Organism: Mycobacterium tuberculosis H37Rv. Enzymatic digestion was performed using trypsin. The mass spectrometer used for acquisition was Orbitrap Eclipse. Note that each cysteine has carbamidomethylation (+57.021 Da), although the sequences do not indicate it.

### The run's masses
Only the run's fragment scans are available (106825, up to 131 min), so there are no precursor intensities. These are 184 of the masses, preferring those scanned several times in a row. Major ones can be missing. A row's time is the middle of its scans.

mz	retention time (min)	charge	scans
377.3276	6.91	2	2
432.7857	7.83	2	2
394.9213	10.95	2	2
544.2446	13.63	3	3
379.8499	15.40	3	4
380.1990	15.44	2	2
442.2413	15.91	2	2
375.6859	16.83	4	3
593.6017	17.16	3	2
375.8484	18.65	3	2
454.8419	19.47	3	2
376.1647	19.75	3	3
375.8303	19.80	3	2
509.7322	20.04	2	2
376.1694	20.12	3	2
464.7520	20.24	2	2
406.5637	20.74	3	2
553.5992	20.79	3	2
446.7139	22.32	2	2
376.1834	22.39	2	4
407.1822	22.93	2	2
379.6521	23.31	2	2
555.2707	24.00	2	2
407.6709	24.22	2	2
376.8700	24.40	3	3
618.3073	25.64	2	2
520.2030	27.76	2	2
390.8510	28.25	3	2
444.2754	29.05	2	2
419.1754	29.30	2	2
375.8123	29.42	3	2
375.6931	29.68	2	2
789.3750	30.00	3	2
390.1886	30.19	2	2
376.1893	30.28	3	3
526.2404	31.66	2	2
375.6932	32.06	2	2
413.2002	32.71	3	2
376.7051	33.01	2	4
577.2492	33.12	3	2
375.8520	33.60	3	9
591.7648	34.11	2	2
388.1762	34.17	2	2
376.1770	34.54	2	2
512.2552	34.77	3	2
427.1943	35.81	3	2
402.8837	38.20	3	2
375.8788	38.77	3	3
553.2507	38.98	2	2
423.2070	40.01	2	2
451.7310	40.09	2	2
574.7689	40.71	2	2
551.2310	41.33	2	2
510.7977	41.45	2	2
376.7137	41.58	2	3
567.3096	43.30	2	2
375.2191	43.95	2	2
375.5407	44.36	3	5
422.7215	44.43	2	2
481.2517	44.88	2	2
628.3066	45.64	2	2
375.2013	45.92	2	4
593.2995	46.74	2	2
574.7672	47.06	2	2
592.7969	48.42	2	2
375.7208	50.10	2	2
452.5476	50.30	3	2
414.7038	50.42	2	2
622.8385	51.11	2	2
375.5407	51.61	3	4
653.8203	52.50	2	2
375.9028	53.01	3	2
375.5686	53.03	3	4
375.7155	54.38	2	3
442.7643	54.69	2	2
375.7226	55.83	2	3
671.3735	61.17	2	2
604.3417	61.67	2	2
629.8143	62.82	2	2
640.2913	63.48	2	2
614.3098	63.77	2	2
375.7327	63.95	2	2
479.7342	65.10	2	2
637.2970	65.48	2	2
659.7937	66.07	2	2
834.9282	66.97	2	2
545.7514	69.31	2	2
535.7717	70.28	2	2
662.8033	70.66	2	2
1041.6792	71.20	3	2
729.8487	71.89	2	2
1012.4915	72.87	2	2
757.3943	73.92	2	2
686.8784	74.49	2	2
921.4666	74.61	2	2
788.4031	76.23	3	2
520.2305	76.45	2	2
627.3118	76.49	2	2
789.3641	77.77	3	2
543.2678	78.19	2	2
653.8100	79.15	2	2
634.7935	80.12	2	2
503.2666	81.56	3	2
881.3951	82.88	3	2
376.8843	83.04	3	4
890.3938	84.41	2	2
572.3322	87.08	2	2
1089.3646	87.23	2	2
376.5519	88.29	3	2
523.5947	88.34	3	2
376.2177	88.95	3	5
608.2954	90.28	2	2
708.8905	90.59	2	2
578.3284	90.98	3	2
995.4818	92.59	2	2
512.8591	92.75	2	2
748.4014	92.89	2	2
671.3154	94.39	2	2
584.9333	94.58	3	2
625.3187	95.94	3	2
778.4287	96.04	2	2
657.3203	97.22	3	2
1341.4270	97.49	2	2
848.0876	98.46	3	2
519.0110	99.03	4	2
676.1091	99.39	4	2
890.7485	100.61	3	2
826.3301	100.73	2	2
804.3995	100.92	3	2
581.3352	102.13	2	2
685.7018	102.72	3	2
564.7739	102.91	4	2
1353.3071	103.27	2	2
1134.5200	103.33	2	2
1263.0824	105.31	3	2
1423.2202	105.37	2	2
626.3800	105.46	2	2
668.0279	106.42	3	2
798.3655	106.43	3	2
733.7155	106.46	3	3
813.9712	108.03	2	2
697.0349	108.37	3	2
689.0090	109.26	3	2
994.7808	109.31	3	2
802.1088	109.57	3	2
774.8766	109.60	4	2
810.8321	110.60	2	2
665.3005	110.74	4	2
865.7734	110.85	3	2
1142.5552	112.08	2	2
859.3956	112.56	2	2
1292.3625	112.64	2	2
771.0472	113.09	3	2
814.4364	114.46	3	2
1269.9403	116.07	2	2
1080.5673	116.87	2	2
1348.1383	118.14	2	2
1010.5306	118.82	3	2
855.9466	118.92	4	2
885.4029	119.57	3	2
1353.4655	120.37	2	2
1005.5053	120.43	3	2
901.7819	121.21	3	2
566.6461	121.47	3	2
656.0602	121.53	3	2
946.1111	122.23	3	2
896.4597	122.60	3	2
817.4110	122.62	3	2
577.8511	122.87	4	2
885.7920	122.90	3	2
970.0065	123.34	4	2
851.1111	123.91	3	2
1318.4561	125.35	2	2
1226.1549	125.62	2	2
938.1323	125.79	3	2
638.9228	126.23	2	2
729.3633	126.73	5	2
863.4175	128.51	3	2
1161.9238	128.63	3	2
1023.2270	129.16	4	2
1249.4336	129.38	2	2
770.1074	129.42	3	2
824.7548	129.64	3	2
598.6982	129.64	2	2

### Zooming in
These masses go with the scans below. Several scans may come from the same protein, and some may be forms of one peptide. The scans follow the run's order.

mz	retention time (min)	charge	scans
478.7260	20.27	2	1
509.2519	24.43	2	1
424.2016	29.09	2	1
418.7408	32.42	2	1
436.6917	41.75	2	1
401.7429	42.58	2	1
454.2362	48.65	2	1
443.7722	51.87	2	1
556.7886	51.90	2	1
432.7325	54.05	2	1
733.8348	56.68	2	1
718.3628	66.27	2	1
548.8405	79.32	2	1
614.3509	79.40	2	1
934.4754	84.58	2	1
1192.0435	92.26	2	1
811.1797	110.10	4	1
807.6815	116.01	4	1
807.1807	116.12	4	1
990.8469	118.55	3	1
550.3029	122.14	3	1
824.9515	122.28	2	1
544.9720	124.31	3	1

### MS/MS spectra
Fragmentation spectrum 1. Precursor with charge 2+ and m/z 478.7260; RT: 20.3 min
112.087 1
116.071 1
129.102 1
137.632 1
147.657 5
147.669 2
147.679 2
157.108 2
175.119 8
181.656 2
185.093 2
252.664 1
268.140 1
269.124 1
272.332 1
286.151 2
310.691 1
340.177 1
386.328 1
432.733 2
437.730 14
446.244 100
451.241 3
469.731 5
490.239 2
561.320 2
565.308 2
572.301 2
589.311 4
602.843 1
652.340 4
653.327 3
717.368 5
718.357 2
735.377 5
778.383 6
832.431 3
ID: unknown

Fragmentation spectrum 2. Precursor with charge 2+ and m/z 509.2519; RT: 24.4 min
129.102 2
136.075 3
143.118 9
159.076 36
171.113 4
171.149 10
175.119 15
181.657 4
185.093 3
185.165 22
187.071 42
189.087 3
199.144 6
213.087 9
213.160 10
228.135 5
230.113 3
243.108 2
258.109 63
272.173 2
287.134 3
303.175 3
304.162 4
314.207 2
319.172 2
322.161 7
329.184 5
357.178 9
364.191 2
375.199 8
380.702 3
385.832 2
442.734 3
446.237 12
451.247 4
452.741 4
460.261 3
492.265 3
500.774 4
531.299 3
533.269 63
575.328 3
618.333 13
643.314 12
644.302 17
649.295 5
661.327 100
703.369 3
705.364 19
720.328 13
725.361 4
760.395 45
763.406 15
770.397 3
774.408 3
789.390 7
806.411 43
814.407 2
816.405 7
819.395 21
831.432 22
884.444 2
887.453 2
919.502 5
ID: DAAVQSAAER
Chance of being right: 0.99
From: Phenylalanine--tRNA ligase beta subunit (pheT, P9WFU1)
Peak annotations:
y(1) +R: 175.119
y(2) +E: 304.162
y(3) +A: 375.199
y(4) +A: 446.237
y(5) +S: 533.269
y(6) +Q: 661.327
y(7) +V: 760.395
y(7) 2+: 380.702
y(8) +A: 831.432
b(2) +DA: 187.071
b(3) +A: 258.109
b(4) +V: 357.178
y(2)-NH3: 287.134
y(6)-NH3: 644.302
y(6)-H2O 2+: 322.161
y(8)-NH3: 814.407
y(9)-H2O 2+: 442.734
a(2): 159.076
a(3): 230.113
a(4): 329.184
internal-AV-CO: 143.118
internal-AV: 171.113
internal-VQ: 228.135

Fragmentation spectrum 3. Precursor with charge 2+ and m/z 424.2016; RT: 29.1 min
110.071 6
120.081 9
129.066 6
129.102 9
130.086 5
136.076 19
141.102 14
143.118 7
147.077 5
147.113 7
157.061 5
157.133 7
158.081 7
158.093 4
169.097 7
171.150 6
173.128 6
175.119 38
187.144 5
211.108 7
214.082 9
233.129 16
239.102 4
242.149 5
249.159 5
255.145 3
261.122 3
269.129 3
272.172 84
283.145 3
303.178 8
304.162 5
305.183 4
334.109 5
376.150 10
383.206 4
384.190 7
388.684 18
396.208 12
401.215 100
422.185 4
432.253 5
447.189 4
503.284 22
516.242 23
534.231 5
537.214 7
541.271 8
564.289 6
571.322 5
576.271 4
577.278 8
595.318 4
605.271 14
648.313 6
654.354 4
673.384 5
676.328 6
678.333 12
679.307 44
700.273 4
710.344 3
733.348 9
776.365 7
ID: APYDPER
Chance of being right: 0.99
From: Probable 1,4-alpha-glucan branching enzyme Rv3031 (Rv3031, P9WQ27)
Peak annotations:
y(1) +R: 175.119
y(2) +E: 304.162
y(3) +P: 401.215
y(4) +D: 516.242
y(5) +Y: 679.307
y(6) +P: 776.365
y(6) 2+: 388.684
b(2) +AP: 169.097
b(4) +YD: 447.189
y(1)-NH3: 158.093
y(3)-H2O: 383.206
y(3)-NH3: 384.190
a(2): 141.102
internal-PY-CO: 233.129
internal-PY: 261.122
internal-PYD: 376.150
imm Y: 136.076

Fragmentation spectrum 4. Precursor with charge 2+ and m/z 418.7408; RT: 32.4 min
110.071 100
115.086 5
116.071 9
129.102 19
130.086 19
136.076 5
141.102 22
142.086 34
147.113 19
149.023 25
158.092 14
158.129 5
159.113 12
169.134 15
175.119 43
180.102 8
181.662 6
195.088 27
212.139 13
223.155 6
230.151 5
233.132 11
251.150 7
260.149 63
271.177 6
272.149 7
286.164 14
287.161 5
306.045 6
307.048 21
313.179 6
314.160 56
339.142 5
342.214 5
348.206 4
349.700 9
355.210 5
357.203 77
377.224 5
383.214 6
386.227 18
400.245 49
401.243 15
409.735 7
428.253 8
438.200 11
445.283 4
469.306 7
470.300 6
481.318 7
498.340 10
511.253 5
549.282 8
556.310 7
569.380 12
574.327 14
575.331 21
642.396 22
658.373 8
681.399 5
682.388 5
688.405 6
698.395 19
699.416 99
ID: HGGSPLLR
Chance of being right: 0.99
From: Probable 1,4-alpha-glucan branching enzyme Rv3031 (Rv3031, P9WQ27)
Peak annotations:
y(1) +R: 175.119
y(4) +PLL: 498.340
y(6) +GS: 642.396
y(7) +G: 699.416
b(2) +HG: 195.088
b(4) +GS: 339.142
b(6) +PL: 549.282
y(1)-NH3: 158.092
y(2)-NH3: 271.177
y(4)-NH3: 481.318
y(7)-H2O: 681.399
y(7)-NH3: 682.388
prec-H2O 2+: 409.735
imm H: 110.071

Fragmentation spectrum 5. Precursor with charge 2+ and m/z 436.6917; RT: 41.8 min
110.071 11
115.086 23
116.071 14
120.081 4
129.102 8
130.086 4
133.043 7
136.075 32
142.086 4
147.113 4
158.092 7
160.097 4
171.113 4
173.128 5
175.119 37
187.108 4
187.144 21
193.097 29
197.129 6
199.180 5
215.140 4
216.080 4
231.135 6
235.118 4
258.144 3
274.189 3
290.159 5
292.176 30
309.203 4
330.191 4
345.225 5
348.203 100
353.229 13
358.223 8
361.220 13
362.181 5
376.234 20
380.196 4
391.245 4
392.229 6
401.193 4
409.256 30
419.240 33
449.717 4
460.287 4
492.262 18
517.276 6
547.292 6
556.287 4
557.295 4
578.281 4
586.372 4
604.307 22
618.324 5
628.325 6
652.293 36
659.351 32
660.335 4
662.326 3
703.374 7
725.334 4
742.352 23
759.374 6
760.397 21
ID: GYCMSVR
Chance of being right: 0.99
From: Phenylalanine--tRNA ligase beta subunit (pheT, P9WFU1)
Peak annotations:
y(1) +R: 175.119
y(2) +V: 274.189
y(3) +S: 361.220
y(4) +M: 492.262
y(5) +C: 652.293
y(1)-NH3: 158.092
a(2): 193.097
imm C(cam): 133.043
imm Y: 136.075

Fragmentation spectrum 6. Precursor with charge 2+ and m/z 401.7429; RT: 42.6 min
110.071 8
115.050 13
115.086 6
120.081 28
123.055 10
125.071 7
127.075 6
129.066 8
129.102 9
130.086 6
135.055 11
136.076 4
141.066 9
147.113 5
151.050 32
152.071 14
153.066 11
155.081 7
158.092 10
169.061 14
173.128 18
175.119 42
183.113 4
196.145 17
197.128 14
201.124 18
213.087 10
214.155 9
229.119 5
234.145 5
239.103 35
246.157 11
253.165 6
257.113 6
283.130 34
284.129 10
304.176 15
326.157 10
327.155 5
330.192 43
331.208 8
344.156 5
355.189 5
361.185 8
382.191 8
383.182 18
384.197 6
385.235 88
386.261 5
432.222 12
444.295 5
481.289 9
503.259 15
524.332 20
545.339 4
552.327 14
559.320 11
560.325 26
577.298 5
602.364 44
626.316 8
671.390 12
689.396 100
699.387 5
ID: ISGTLGVR
Chance of being right: 0.99
From: Phenylalanine--tRNA ligase beta subunit (pheT, P9WFU1)
Peak annotations:
y(1) +R: 175.119
y(3) +GV: 331.208
y(4) +L: 444.295
y(5) +T: 545.339
y(6) +G: 602.364
y(7) +S: 689.396
b(2) +IS: 201.124
y(1)-NH3: 158.092
y(7)-H2O: 671.390
b(2)-H2O: 183.113
a(2): 173.128
Apparently also in the isolation window: LRPNAFAAGER, 3+, precursor 401.22. Ions: y(3) 361.185, y(4) 432.222, b(4) 481.289, y(5) 503.259, b(5) 552.327

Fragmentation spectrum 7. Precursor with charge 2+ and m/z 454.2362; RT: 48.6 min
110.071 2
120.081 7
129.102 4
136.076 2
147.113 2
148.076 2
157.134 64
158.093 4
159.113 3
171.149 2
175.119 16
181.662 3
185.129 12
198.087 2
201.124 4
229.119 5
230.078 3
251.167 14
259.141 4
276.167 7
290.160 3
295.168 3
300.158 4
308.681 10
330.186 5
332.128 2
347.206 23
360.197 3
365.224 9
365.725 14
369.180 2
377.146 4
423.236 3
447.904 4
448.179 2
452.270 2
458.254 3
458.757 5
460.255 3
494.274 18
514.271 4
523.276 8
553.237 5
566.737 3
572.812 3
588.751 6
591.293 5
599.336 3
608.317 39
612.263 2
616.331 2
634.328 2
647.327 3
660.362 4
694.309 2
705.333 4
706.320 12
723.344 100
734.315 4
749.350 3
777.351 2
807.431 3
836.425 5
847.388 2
ID: ALDNFATR
Chance of being right: 0.99
From: Probable 1,4-alpha-glucan branching enzyme Rv3031 (Rv3031, P9WQ27)
Peak annotations:
y(1) +R: 175.119
y(2) +T: 276.167
y(3) +A: 347.206
y(4) +F: 494.274
y(5) +N: 608.317
y(6) +D: 723.344
y(7) +L: 836.425
b(2) +AL: 185.129
b(3) +D: 300.158
y(1)-NH3: 158.093
y(2)-NH3: 259.141
y(5)-NH3: 591.293
y(6)-H2O: 705.333
y(6)-NH3: 706.320
a(2): 157.134
internal-LD-CO: 201.124
internal-LD: 229.119
internal-DN: 230.078
internal-DNF: 377.146
imm F: 120.081

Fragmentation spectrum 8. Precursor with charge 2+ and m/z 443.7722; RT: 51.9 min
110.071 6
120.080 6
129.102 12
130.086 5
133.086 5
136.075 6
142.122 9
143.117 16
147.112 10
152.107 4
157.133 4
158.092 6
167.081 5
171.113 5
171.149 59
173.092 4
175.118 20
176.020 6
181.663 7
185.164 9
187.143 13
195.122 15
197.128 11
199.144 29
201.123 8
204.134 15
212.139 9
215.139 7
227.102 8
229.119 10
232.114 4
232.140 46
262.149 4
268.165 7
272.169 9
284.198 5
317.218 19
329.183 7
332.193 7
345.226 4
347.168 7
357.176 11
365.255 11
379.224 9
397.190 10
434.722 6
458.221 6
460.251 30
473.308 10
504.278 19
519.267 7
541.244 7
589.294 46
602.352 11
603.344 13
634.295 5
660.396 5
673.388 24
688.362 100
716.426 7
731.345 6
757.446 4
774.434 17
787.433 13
ID: GLLVTAGAGK
Chance of being right: 0.90
From: Conserved protein (Rv2683, I6X540)
Peak annotations:
y(1) +K: 147.112
y(2) +G: 204.134
y(4) +GA: 332.193
y(6) +TA: 504.278
y(7) +V: 603.344
y(8) +L: 716.426
b(2) +GL: 171.113
b(3) +L: 284.198
y(1)-H2O: 129.102
y(1)-NH3: 130.086
b(4)-H2O: 365.255
a(2): 143.117

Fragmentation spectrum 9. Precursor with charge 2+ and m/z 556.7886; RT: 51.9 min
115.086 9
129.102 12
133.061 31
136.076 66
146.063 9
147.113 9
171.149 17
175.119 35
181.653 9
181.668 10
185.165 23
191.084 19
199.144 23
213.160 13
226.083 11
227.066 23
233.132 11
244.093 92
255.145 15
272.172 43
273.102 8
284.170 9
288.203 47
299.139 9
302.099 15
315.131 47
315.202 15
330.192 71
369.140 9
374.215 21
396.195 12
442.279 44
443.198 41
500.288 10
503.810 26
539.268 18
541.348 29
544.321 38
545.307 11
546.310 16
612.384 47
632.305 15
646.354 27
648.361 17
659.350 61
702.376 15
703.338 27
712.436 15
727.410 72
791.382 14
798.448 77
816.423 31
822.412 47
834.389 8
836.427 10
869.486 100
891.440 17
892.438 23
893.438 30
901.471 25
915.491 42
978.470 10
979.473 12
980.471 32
ID: DQAADAVGIPR
Chance of being right: 0.99
From: Transcriptional regulator (Rv2618, O06195)
Peak annotations:
y(1) +R: 175.119
y(2) +P: 272.172
y(4) +GI: 442.279
y(5) +V: 541.348
y(6) +A: 612.384
y(7) +D: 727.410
y(8) +A: 798.448
y(9) +A: 869.486
b(2) +DQ: 244.093
b(3) +A: 315.131
y(2)-NH3: 255.145
b(2)-H2O: 226.083
b(2)-NH3: 227.066
b(4)-NH3: 369.140
Apparently also in the isolation window: MSGGMTAADLR, 2+, precursor 555.26. Ions: y(2) 288.203, y(5) 545.307, y(6) 646.354, y(9) 891.440, y(10) 978.470

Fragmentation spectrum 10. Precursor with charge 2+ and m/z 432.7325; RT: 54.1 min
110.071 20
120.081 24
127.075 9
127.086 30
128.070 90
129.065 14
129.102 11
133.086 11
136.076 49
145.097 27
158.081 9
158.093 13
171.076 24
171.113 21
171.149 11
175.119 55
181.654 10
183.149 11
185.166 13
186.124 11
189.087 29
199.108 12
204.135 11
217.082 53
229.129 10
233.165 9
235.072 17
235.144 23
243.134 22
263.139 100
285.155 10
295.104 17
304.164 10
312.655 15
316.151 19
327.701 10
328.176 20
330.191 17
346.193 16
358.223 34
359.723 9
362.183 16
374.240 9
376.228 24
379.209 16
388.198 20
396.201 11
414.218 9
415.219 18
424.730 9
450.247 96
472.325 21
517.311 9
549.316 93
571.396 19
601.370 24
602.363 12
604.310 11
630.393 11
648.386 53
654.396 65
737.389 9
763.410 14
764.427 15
ID: TDVVAFGR
Chance of being right: 0.99
From: Probable 1,4-alpha-glucan branching enzyme Rv3031 (Rv3031, P9WQ27)
Peak annotations:
y(1) +R: 175.119
y(3) +FG: 379.209
y(4) +A: 450.247
y(5) +V: 549.316
y(6) +V: 648.386
y(7) +D: 763.410
b(2) +TD: 217.082
b(3) +V: 316.151
b(4) +V: 415.219
y(1)-NH3: 158.093
y(3)-NH3: 362.183
a(2): 189.087
imm F: 120.081

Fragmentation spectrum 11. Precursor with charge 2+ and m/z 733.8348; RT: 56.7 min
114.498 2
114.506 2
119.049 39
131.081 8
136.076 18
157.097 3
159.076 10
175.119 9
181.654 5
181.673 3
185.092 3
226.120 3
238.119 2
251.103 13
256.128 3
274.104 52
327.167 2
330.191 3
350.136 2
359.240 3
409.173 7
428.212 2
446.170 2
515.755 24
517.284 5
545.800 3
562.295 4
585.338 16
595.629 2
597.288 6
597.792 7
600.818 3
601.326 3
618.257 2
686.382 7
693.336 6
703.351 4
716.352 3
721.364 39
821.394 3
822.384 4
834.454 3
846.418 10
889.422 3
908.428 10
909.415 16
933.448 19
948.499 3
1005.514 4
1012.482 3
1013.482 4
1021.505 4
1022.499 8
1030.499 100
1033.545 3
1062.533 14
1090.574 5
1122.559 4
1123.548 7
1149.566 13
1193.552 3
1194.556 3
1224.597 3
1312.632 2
ID: SADYPSCTPEALR
Chance of being right: 0.99
From: Probable 1,4-alpha-glucan branching enzyme Rv3031 (Rv3031, P9WQ27)
Peak annotations:
y(1) +R: 175.119
y(3) +AL: 359.240
y(5) +PE: 585.338
y(6) +T: 686.382
y(7) +C: 846.418
y(8) +S: 933.448
y(9) +P: 1030.499
y(9) 2+: 515.755
y(10) +Y: 1193.552
y(10) 2+: 597.288
b(2) +SA: 159.076
b(3) +D: 274.104
y(9)-H2O: 1012.482
y(9)-NH3: 1013.482
a(2): 131.081
internal-PS-CO: 157.097
internal-PS: 185.092
internal-ADY: 350.136
internal-PSCT: 446.170
imm Y: 136.076
y(10) 2+ M+1: 597.792
y(10) M+1: 1194.556

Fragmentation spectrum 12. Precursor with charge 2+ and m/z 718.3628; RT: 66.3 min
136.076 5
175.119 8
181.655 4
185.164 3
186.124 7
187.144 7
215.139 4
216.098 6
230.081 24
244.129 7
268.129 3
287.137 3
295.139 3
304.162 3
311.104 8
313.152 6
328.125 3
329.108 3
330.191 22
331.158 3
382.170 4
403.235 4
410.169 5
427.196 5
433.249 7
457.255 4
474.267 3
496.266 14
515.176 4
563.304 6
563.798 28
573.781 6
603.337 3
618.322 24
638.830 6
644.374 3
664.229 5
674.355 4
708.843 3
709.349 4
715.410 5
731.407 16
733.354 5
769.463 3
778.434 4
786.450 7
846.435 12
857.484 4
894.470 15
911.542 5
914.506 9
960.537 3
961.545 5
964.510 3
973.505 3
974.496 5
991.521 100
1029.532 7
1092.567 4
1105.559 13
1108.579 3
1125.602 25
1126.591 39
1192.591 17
ID: SGVSNPYLSQVER
Chance of being right: 0.99
From: Uncharacterized HTH-type transcriptional regulator Rv0474 (Rv0474, P9WMH9)
Peak annotations:
y(1) +R: 175.119
y(2) +E: 304.162
y(3) +V: 403.235
y(5) +SQ: 618.322
y(6) +L: 731.407
y(7) +Y: 894.470
y(8) +P: 991.521
y(8) 2+: 496.266
y(9) +N: 1105.559
y(10) +S: 1192.591
b(3) +SGV: 244.129
b(4) +S: 331.158
y(2)-NH3: 287.137
y(8)-H2O: 973.505
y(8)-NH3: 974.496
b(4)-H2O: 313.152
b(5)-H2O: 427.196
prec-H2O 2+: 709.349
internal-SQ: 216.098
imm Y: 136.076

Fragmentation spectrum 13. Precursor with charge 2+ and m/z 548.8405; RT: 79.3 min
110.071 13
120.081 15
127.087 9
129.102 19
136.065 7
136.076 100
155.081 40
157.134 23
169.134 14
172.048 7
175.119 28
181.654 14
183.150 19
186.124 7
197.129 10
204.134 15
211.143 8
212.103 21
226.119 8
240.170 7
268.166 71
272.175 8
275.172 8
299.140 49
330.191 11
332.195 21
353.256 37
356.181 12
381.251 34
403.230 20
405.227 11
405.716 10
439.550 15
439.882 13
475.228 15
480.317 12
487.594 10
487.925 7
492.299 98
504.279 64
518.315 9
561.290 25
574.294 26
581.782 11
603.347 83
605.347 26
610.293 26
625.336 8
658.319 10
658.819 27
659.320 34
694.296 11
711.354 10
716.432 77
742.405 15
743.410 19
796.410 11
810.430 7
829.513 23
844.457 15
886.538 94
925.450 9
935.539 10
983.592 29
Relative to scan 8, the neutral mass is about 210.14 Da heavier. Shared peaks include scan 8's y(2), y(4), y(6), y(7) and y(8). Shifted by that mass: scan 8's b(2) to 381.251 (b(4) here).
ID: LPGLLVTAGAGK
Chance of being right: 0.99
From: Conserved protein (Rv2683, I6X540)
Peak annotations:
y(2) +GK: 204.134
y(3) +A: 275.172
y(4) +G: 332.195
y(5) +A: 403.230
y(6) +T: 504.279
y(7) +V: 603.347
y(8) +L: 716.432
y(9) +L: 829.513
y(10) +G: 886.538
y(11) +P: 983.592
y(11) 2+: 492.299
b(2) +LP: 211.143
b(3) +G: 268.166
b(4) +L: 381.251
y(1)-H2O: 129.102
y(2)-H2O: 186.124
a(2): 183.150
a(3): 240.170
a(4): 353.256
internal-PG-CO: 127.087
internal-PG: 155.081
internal-PGLLV: 480.317
Apparently also in the isolation window: YYPGGCTTHSIVMR, 3+, precursor 547.92. Ions: y(1) 175.119, y(3) 405.227, y(4) 518.315, y(5) 605.347, y(6) 742.405

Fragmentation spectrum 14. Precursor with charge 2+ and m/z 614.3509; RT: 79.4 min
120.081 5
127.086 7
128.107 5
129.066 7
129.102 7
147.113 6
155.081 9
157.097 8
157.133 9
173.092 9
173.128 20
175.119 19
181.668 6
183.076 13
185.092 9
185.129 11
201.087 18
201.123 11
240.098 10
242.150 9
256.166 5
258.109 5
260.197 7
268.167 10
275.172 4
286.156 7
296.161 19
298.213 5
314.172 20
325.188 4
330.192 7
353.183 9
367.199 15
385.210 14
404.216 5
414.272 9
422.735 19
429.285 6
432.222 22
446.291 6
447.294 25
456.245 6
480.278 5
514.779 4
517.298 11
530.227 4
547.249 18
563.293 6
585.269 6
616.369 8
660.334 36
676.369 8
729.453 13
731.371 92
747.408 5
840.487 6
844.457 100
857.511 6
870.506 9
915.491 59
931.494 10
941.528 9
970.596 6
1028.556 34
ID: EQLQLVIEGAK
Chance of being right: 0.90
From: Holliday junction branch migration complex subunit RuvB (ruvB, P9WGW1)
Peak annotations:
y(1) +K: 147.113
y(3) +GA: 275.172
y(4) +E: 404.216
y(5) +I: 517.298
y(6) +V: 616.369
y(7) +L: 729.453
y(8) +Q: 857.511
y(9) +L: 970.596
b(2) +EQ: 258.109
y(1)-H2O: 129.102
y(2)-NH3: 201.123
y(8)-NH3: 840.487
b(2)-H2O: 240.098
b(3)-H2O: 353.183

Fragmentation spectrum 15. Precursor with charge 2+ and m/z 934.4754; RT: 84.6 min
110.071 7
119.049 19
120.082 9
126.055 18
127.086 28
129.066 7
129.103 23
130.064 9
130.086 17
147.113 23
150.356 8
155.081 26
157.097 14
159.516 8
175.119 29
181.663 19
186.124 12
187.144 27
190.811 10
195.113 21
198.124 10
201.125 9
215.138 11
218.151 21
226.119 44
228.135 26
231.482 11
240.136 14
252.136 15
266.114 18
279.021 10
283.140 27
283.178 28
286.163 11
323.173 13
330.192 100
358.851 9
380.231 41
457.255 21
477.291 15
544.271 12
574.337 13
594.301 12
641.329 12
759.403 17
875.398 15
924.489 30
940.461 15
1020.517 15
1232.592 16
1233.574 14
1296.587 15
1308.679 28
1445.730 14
ID: unidentified

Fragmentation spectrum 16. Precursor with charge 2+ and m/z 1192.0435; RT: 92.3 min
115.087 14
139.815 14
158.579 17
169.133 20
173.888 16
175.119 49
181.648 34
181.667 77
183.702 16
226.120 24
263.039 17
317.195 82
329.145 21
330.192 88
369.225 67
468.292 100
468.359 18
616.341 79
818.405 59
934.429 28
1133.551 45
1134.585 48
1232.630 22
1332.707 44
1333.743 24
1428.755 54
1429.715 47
ID: AEQM(+15.99)AEDYPVVSIDSDALDAAR via the M+1 peak
Chance of being right: 0.90
From: Conserved protein (Rv2683, I6X540)
Peak annotations:
y(1) +R: 175.119
y(3) +AA: 317.195
y(6) +ALD: 616.341
y(8) +SD: 818.405
y(11) +SID: 1133.551
y(12) +V: 1232.630
y(14) +PV: 1428.755
b(3) +AEQ: 329.145

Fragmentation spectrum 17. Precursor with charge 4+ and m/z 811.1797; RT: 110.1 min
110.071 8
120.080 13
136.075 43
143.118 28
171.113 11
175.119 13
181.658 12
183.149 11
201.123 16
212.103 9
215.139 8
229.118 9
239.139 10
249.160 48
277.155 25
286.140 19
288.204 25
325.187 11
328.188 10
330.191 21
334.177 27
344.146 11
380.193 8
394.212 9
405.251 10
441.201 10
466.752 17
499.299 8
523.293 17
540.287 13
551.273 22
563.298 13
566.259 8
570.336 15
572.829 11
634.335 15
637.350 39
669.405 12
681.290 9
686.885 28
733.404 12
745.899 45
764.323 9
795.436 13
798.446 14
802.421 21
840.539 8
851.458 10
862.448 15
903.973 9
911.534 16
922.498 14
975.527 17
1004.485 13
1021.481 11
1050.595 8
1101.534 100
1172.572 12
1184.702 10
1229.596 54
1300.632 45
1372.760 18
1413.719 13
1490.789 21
ID: VRDVLPDHLVEVPPANADDTIIEVAAVM(+15.99)AR
Chance of being right: 0.90
From: Conserved protein (Rv2683, I6X540)
Peak annotations:
y(1) +R: 175.119
y(5): 563.298
y(6) +A: 634.335
y(7) +V: 733.404
y(8) +E: 862.448
y(9) +I: 975.527
b(7): 795.436
b(8) 2+ +H: 466.752
b(9) 2+ +L: 523.293
b(10) 2+ +V: 572.829
b(11) 2+ +E: 637.350
b(12) +V: 1372.760
b(12) 2+: 686.885
y(5)-CH4SO: 499.299
y(6)-CH4SO: 570.336
y(7)-CH4SO: 669.405
y(8)-CH4SO: 798.446
y(9)-CH4SO: 911.534
b(2)-NH3 2+: 120.080
internal-DVL: 328.188
internal-PPAN: 380.193
internal-PPANAD: 566.259
imm H: 110.071
Apparently also in the isolation window: YLGVMADAAEIAGAPSDYVHDLR, 3+, precursor 812.06. Ions: b(2) 277.155, y(2) 288.204, b(3) 334.177, y(4) 540.287, y(6) 802.421, y(8) 1004.485, y(9) 1101.534, y(10) 1172.572, y(11) 1229.596, y(12) 1300.632, y(13) 1413.719

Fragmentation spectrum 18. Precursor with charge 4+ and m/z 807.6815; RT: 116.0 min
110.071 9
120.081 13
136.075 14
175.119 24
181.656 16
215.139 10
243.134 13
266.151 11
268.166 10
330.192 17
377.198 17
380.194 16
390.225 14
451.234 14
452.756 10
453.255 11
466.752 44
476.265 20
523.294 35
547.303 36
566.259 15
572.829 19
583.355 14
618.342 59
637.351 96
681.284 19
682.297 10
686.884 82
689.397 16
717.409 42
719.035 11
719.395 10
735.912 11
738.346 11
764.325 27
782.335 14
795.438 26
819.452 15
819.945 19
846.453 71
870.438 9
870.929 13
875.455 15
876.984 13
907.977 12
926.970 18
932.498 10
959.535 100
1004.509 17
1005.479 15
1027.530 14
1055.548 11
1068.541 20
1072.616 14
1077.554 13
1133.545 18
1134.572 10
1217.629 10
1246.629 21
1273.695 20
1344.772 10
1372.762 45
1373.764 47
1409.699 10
ID: VRDVLPDHLVEVPPANADDTIIEVAAVMAR via the M+2 peak
Chance of being right: 0.95
From: Conserved protein (Rv2683, I6X540)
Peak annotations:
y(1) +R: 175.119
y(3) +MA: 377.198
y(4) +V: 476.265
y(5) +A: 547.303
y(6) +A: 618.342
y(7) +V: 717.409
y(8) +E: 846.453
y(9) +I: 959.535
y(10) +I: 1072.616
b(5): 583.355
b(7) +PD: 795.438
b(8) +H: 932.498
b(8) 2+: 466.752
b(9) 2+ +L: 523.294
b(10) 2+ +V: 572.829
b(11) +E: 1273.695
b(11) 2+: 637.351
b(12) +V: 1372.762
b(12) 2+: 686.884
b(15) 2+ +PPA: 819.452
b(20) 2+: 1077.554
y(17)-NH3 2+: 870.438
b(2)-NH3 2+: 120.081
b(20)-H2O 2+: 1068.541
b(23)-NH3 2+: 1246.629
a(12): 1344.772
internal-TI: 215.139
internal-IE: 243.134
internal-PPA: 266.151
internal-PPAN: 380.194
internal-PPANA: 451.234
internal-PPANAD: 566.259
imm H: 110.071
b(12) M+1: 1373.764

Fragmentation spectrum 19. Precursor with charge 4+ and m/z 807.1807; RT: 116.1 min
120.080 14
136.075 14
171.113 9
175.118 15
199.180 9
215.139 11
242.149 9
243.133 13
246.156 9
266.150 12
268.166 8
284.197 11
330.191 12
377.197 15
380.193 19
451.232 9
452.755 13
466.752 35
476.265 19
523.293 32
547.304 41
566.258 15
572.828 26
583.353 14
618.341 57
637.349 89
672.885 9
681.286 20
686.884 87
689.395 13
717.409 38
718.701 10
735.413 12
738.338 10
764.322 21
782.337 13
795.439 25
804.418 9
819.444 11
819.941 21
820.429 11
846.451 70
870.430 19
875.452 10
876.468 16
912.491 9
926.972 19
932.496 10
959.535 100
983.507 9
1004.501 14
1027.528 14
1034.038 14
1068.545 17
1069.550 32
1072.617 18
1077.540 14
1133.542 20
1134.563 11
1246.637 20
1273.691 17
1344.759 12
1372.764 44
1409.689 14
Against scan 17, the neutral mass is about 16.00 Da lighter. The peaks in common include that scan's b(7), b(8) 2+, b(9) 2+, b(10) 2+, b(11) 2+, b(12), b(12) 2+ and y(1). Shifted by that mass: scan 17's y(5) to 547.304, y(6) to 618.341, y(7) to 717.409, y(8) to 846.451, y(9) to 959.535.
ID: VRDVLPDHLVEVPPANADDTIIEVAAVMAR
Chance of being right: 0.99
From: Conserved protein (Rv2683, I6X540)
Peak annotations:
y(1) +R: 175.118
y(2) +A: 246.156
y(3) +M: 377.197
y(4) +V: 476.265
y(5) +A: 547.304
y(6) +A: 618.341
y(7) +V: 717.409
y(8) +E: 846.451
y(9) +I: 959.535
y(10) +I: 1072.617
b(5): 583.353
b(7) +PD: 795.439
b(8) +H: 932.496
b(8) 2+: 466.752
b(9) 2+ +L: 523.293
b(10) 2+ +V: 572.828
b(11) +E: 1273.691
b(11) 2+: 637.349
b(12) +V: 1372.764
b(12) 2+: 686.884
b(13) 2+ +P: 735.413
b(16) 2+ +PAN: 876.468
b(20) 2+: 1077.540
b(20) 3+: 718.701
y(17)-NH3 2+: 870.430
b(2)-NH3 2+: 120.080
b(20)-H2O 2+: 1068.545
b(23)-NH3 2+: 1246.637
a(12): 1344.759
internal-VA: 171.113
internal-TI: 215.139
internal-VAA: 242.149
internal-IE: 243.133
internal-PPA: 266.150
internal-PPAN: 380.193
internal-PPANA: 451.232
internal-PPANAD: 566.258

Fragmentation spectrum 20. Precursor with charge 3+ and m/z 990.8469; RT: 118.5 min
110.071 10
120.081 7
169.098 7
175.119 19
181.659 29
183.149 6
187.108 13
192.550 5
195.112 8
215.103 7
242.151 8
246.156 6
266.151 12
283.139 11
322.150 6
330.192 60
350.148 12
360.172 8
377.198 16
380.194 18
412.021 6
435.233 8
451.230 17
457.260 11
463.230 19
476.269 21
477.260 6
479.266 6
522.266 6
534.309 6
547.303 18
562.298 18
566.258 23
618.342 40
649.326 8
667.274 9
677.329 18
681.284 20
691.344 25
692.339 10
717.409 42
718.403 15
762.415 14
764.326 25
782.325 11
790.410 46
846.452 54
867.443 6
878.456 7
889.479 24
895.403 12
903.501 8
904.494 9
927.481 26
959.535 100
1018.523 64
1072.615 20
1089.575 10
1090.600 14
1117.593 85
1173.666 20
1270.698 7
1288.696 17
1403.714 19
Compared with scan 19, this peptide measures about 255.17 Da lighter. The peaks in common include that scan's y(3), y(4), y(5), y(6), y(7), y(8), y(9) and y(10). Shifted by that mass: scan 19's b(8) to 677.329 (b(6) here), b(11) to 1018.523 (b(9) here), b(12) to 1117.593 (b(10) here).
ID: DVLPDHLVEVPPANADDTIIEVAAVMAR
Chance of being right: 0.99
From: Conserved protein (Rv2683, I6X540)
Peak annotations:
y(1) +R: 175.119
y(2) +A: 246.156
y(3) +M: 377.198
y(4) +V: 476.269
y(5) +A: 547.303
y(6) +A: 618.342
y(7) +V: 717.409
y(8) +E: 846.452
y(9) +I: 959.535
y(10) +I: 1072.615
y(11) +T: 1173.666
y(12) +D: 1288.696
y(13) +D: 1403.714
y(18) 2+: 927.481
b(2) +DV: 215.103
b(6): 677.329
b(7) +L: 790.410
b(8) +V: 889.479
b(9) +E: 1018.523
b(10) +V: 1117.593
y(3)-NH3: 360.172
a(2): 187.108
a(7): 762.415
internal-PA: 169.098
internal-PP: 195.112
internal-VAA: 242.151
internal-PPA: 266.151
internal-PAN: 283.139
internal-PDH: 350.148
internal-PPAN: 380.194
internal-PPANA: 451.230
internal-LPDH: 463.230
internal-HLVE: 479.266
internal-PDHLV: 562.298
internal-PPANAD: 566.258
internal-PDHLVE: 691.344
imm H: 110.071

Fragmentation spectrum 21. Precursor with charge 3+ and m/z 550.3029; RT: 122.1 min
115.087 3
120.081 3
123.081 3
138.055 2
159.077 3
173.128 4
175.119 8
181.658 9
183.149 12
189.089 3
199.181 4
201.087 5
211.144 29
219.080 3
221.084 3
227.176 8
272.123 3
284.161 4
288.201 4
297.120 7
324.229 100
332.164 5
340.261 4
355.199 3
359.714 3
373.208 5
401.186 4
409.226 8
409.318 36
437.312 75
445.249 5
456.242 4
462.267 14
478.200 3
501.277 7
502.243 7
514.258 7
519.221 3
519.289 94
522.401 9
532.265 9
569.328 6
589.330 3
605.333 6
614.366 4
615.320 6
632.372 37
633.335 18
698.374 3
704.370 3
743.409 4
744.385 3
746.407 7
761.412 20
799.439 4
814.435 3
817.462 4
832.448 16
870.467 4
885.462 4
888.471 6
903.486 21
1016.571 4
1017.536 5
ID: TSLAM(+15.99)IIAAELGSSLR
Chance of being right: 0.99
From: Holliday junction branch migration complex subunit RuvB (ruvB, P9WGW1)
Peak annotations:
y(1) +R: 175.119
y(2) +L: 288.201
y(4) +SS: 462.267
y(5) +G: 519.289
y(6) +L: 632.372
y(7) +E: 761.412
y(8) +A: 832.448
y(9) +A: 903.486
y(10) +I: 1016.571
b(2) +TS: 189.089
b(4) +LA: 373.208
b(6) +M(+15.99)I: 633.335
b(7) +I: 746.407
b(8) +A: 817.462
b(9) +A: 888.471
b(10) +E: 1017.536
y(4)-NH3: 445.249
y(5)-H2O: 501.277
y(6)-H2O: 614.366
y(7)-H2O: 743.409
y(7)-NH3: 744.385
y(8)-H2O: 814.435
y(9)-H2O: 885.462
b(3)-H2O: 284.161
b(4)-H2O: 355.199
b(5)-CH4SO: 456.242
b(5)-H2O: 502.243
b(6)-CH4SO: 569.328
b(6)-H2O: 615.320
b(8)-H2O: 799.439
b(9)-H2O: 870.467
a(6): 605.333
internal-II-CO: 199.181
internal-AE: 201.087
internal-AM(+15.99): 219.080
internal-II: 227.176
internal-AAE: 272.123
internal-LAM(+15.99): 332.164

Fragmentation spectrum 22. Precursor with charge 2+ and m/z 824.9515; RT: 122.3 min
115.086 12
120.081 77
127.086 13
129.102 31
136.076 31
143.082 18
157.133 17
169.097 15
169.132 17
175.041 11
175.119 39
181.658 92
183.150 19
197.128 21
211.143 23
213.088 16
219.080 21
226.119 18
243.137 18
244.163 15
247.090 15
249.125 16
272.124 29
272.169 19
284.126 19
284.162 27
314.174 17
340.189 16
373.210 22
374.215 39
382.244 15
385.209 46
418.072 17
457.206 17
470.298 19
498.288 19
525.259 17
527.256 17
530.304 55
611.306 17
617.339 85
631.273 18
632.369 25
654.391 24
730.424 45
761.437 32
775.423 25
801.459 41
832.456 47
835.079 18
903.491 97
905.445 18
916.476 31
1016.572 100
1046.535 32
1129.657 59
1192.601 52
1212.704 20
The same neutral mass as scan 21, at another charge and at about the same time. Recurring here: that scan's b(4), y(1), y(6), y(8), y(9) and y(10).
ID: TSLAM(+15.99)IIAAELGSSLR
Chance of being right: 0.90
From: Holliday junction branch migration complex subunit RuvB (ruvB, P9WGW1)
Peak annotations:
y(1) +R: 175.119
y(6): 632.369
y(8) +AE: 832.456
y(9) +A: 903.491
y(10) +I: 1016.572
y(11) +I: 1129.657
b(4): 373.210
y(12)-CH4SO: 1212.704
b(3)-H2O: 284.162
internal-AAE: 272.124
internal-AEL: 314.174
internal-IAAE: 385.209

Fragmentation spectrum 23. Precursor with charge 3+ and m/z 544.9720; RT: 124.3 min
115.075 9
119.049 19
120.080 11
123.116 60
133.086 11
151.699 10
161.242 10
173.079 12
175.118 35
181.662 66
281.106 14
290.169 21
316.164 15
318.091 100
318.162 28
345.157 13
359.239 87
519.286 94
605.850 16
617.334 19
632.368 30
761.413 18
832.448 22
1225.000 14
Against scan 21, the neutral mass is about 15.99 Da lighter. The peaks in common include that scan's y(1), y(5), y(6), y(7) and y(8). Moved by the same mass: scan 21's b(6) to 617.334.
ID: TSLAMIIAAELGSSLR
Chance of being right: 0.90
From: Holliday junction branch migration complex subunit RuvB (ruvB, P9WGW1)
Peak annotations:
y(1) +R: 175.118
y(5): 519.286
y(6) +L: 632.368
y(7) +E: 761.413
y(8) +A: 832.448
b(6): 617.334
internal-LAM: 316.164

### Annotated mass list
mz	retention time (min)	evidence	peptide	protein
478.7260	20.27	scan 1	unlabelled	-
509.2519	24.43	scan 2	DAAVQSAAER	pheT
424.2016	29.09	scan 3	APYDPER	Rv3031
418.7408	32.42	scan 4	HGGSPLLR	Rv3031
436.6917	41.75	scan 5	GYCMSVR	pheT
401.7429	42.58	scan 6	ISGTLGVR	pheT
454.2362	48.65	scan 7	ALDNFATR	Rv3031
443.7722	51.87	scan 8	GLLVTAGAGK	Conserved protein (I6X540)
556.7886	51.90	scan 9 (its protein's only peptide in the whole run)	DQAADAVGIPR	Transcriptional regulator (O06195) (rests on one peptide)
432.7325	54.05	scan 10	TDVVAFGR	Rv3031
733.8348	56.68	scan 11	SADYPSCTPEALR	Rv3031
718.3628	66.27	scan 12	SGVSNPYLSQVER	Rv0474
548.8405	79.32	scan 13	LPGLLVTAGAGK	Conserved protein (I6X540)
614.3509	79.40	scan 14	EQLQLVIEGAK	ruvB
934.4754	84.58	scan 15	unlabelled	-
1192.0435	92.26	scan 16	AEQM(+15.99)AEDYPVVSIDSDALDAAR via the M+1 peak	Conserved protein (I6X540)
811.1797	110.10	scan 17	VRDVLPDHLVEVPPANADDTIIEVAAVM(+15.99)AR	Conserved protein (I6X540)
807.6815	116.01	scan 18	VRDVLPDHLVEVPPANADDTIIEVAAVMAR via the M+2 peak	Conserved protein (I6X540)
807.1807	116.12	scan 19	VRDVLPDHLVEVPPANADDTIIEVAAVMAR	Conserved protein (I6X540)
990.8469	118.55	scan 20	DVLPDHLVEVPPANADDTIIEVAAVMAR	Conserved protein (I6X540)
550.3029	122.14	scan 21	TSLAM(+15.99)IIAAELGSSLR	ruvB
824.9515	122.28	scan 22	TSLAM(+15.99)IIAAELGSSLR	ruvB
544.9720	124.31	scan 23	TSLAMIIAAELGSSLR	ruvB

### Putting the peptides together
- Scans 2, 5 and 6: 3 peptides of Phenylalanine--tRNA ligase beta subunit (pheT, P9WFU1). These scans cover residues 174-180, 282-289 and 815-824 of its 831 residues.
- Scans 3, 4, 7, 10 and 11: 5 peptides of Probable 1,4-alpha-glucan branching enzyme Rv3031 (Rv3031, P9WQ27). These scans cover residues 109-121, 134-141, 144-151, 244-251 and 300-306 of its 526 residues.
- Scans 8, 13, 16, 17, 18, 19 and 20: 5 peptides of Conserved protein (Rv2683, I6X540). These scans cover residues 21-42, 49-60 and 106-135 of its 165 residues.
- Scans 14, 21, 22 and 23: 2 peptides of Holliday junction branch migration complex subunit RuvB (ruvB, P9WGW1). These scans cover residues 40-50 and 70-85 of its 344 residues.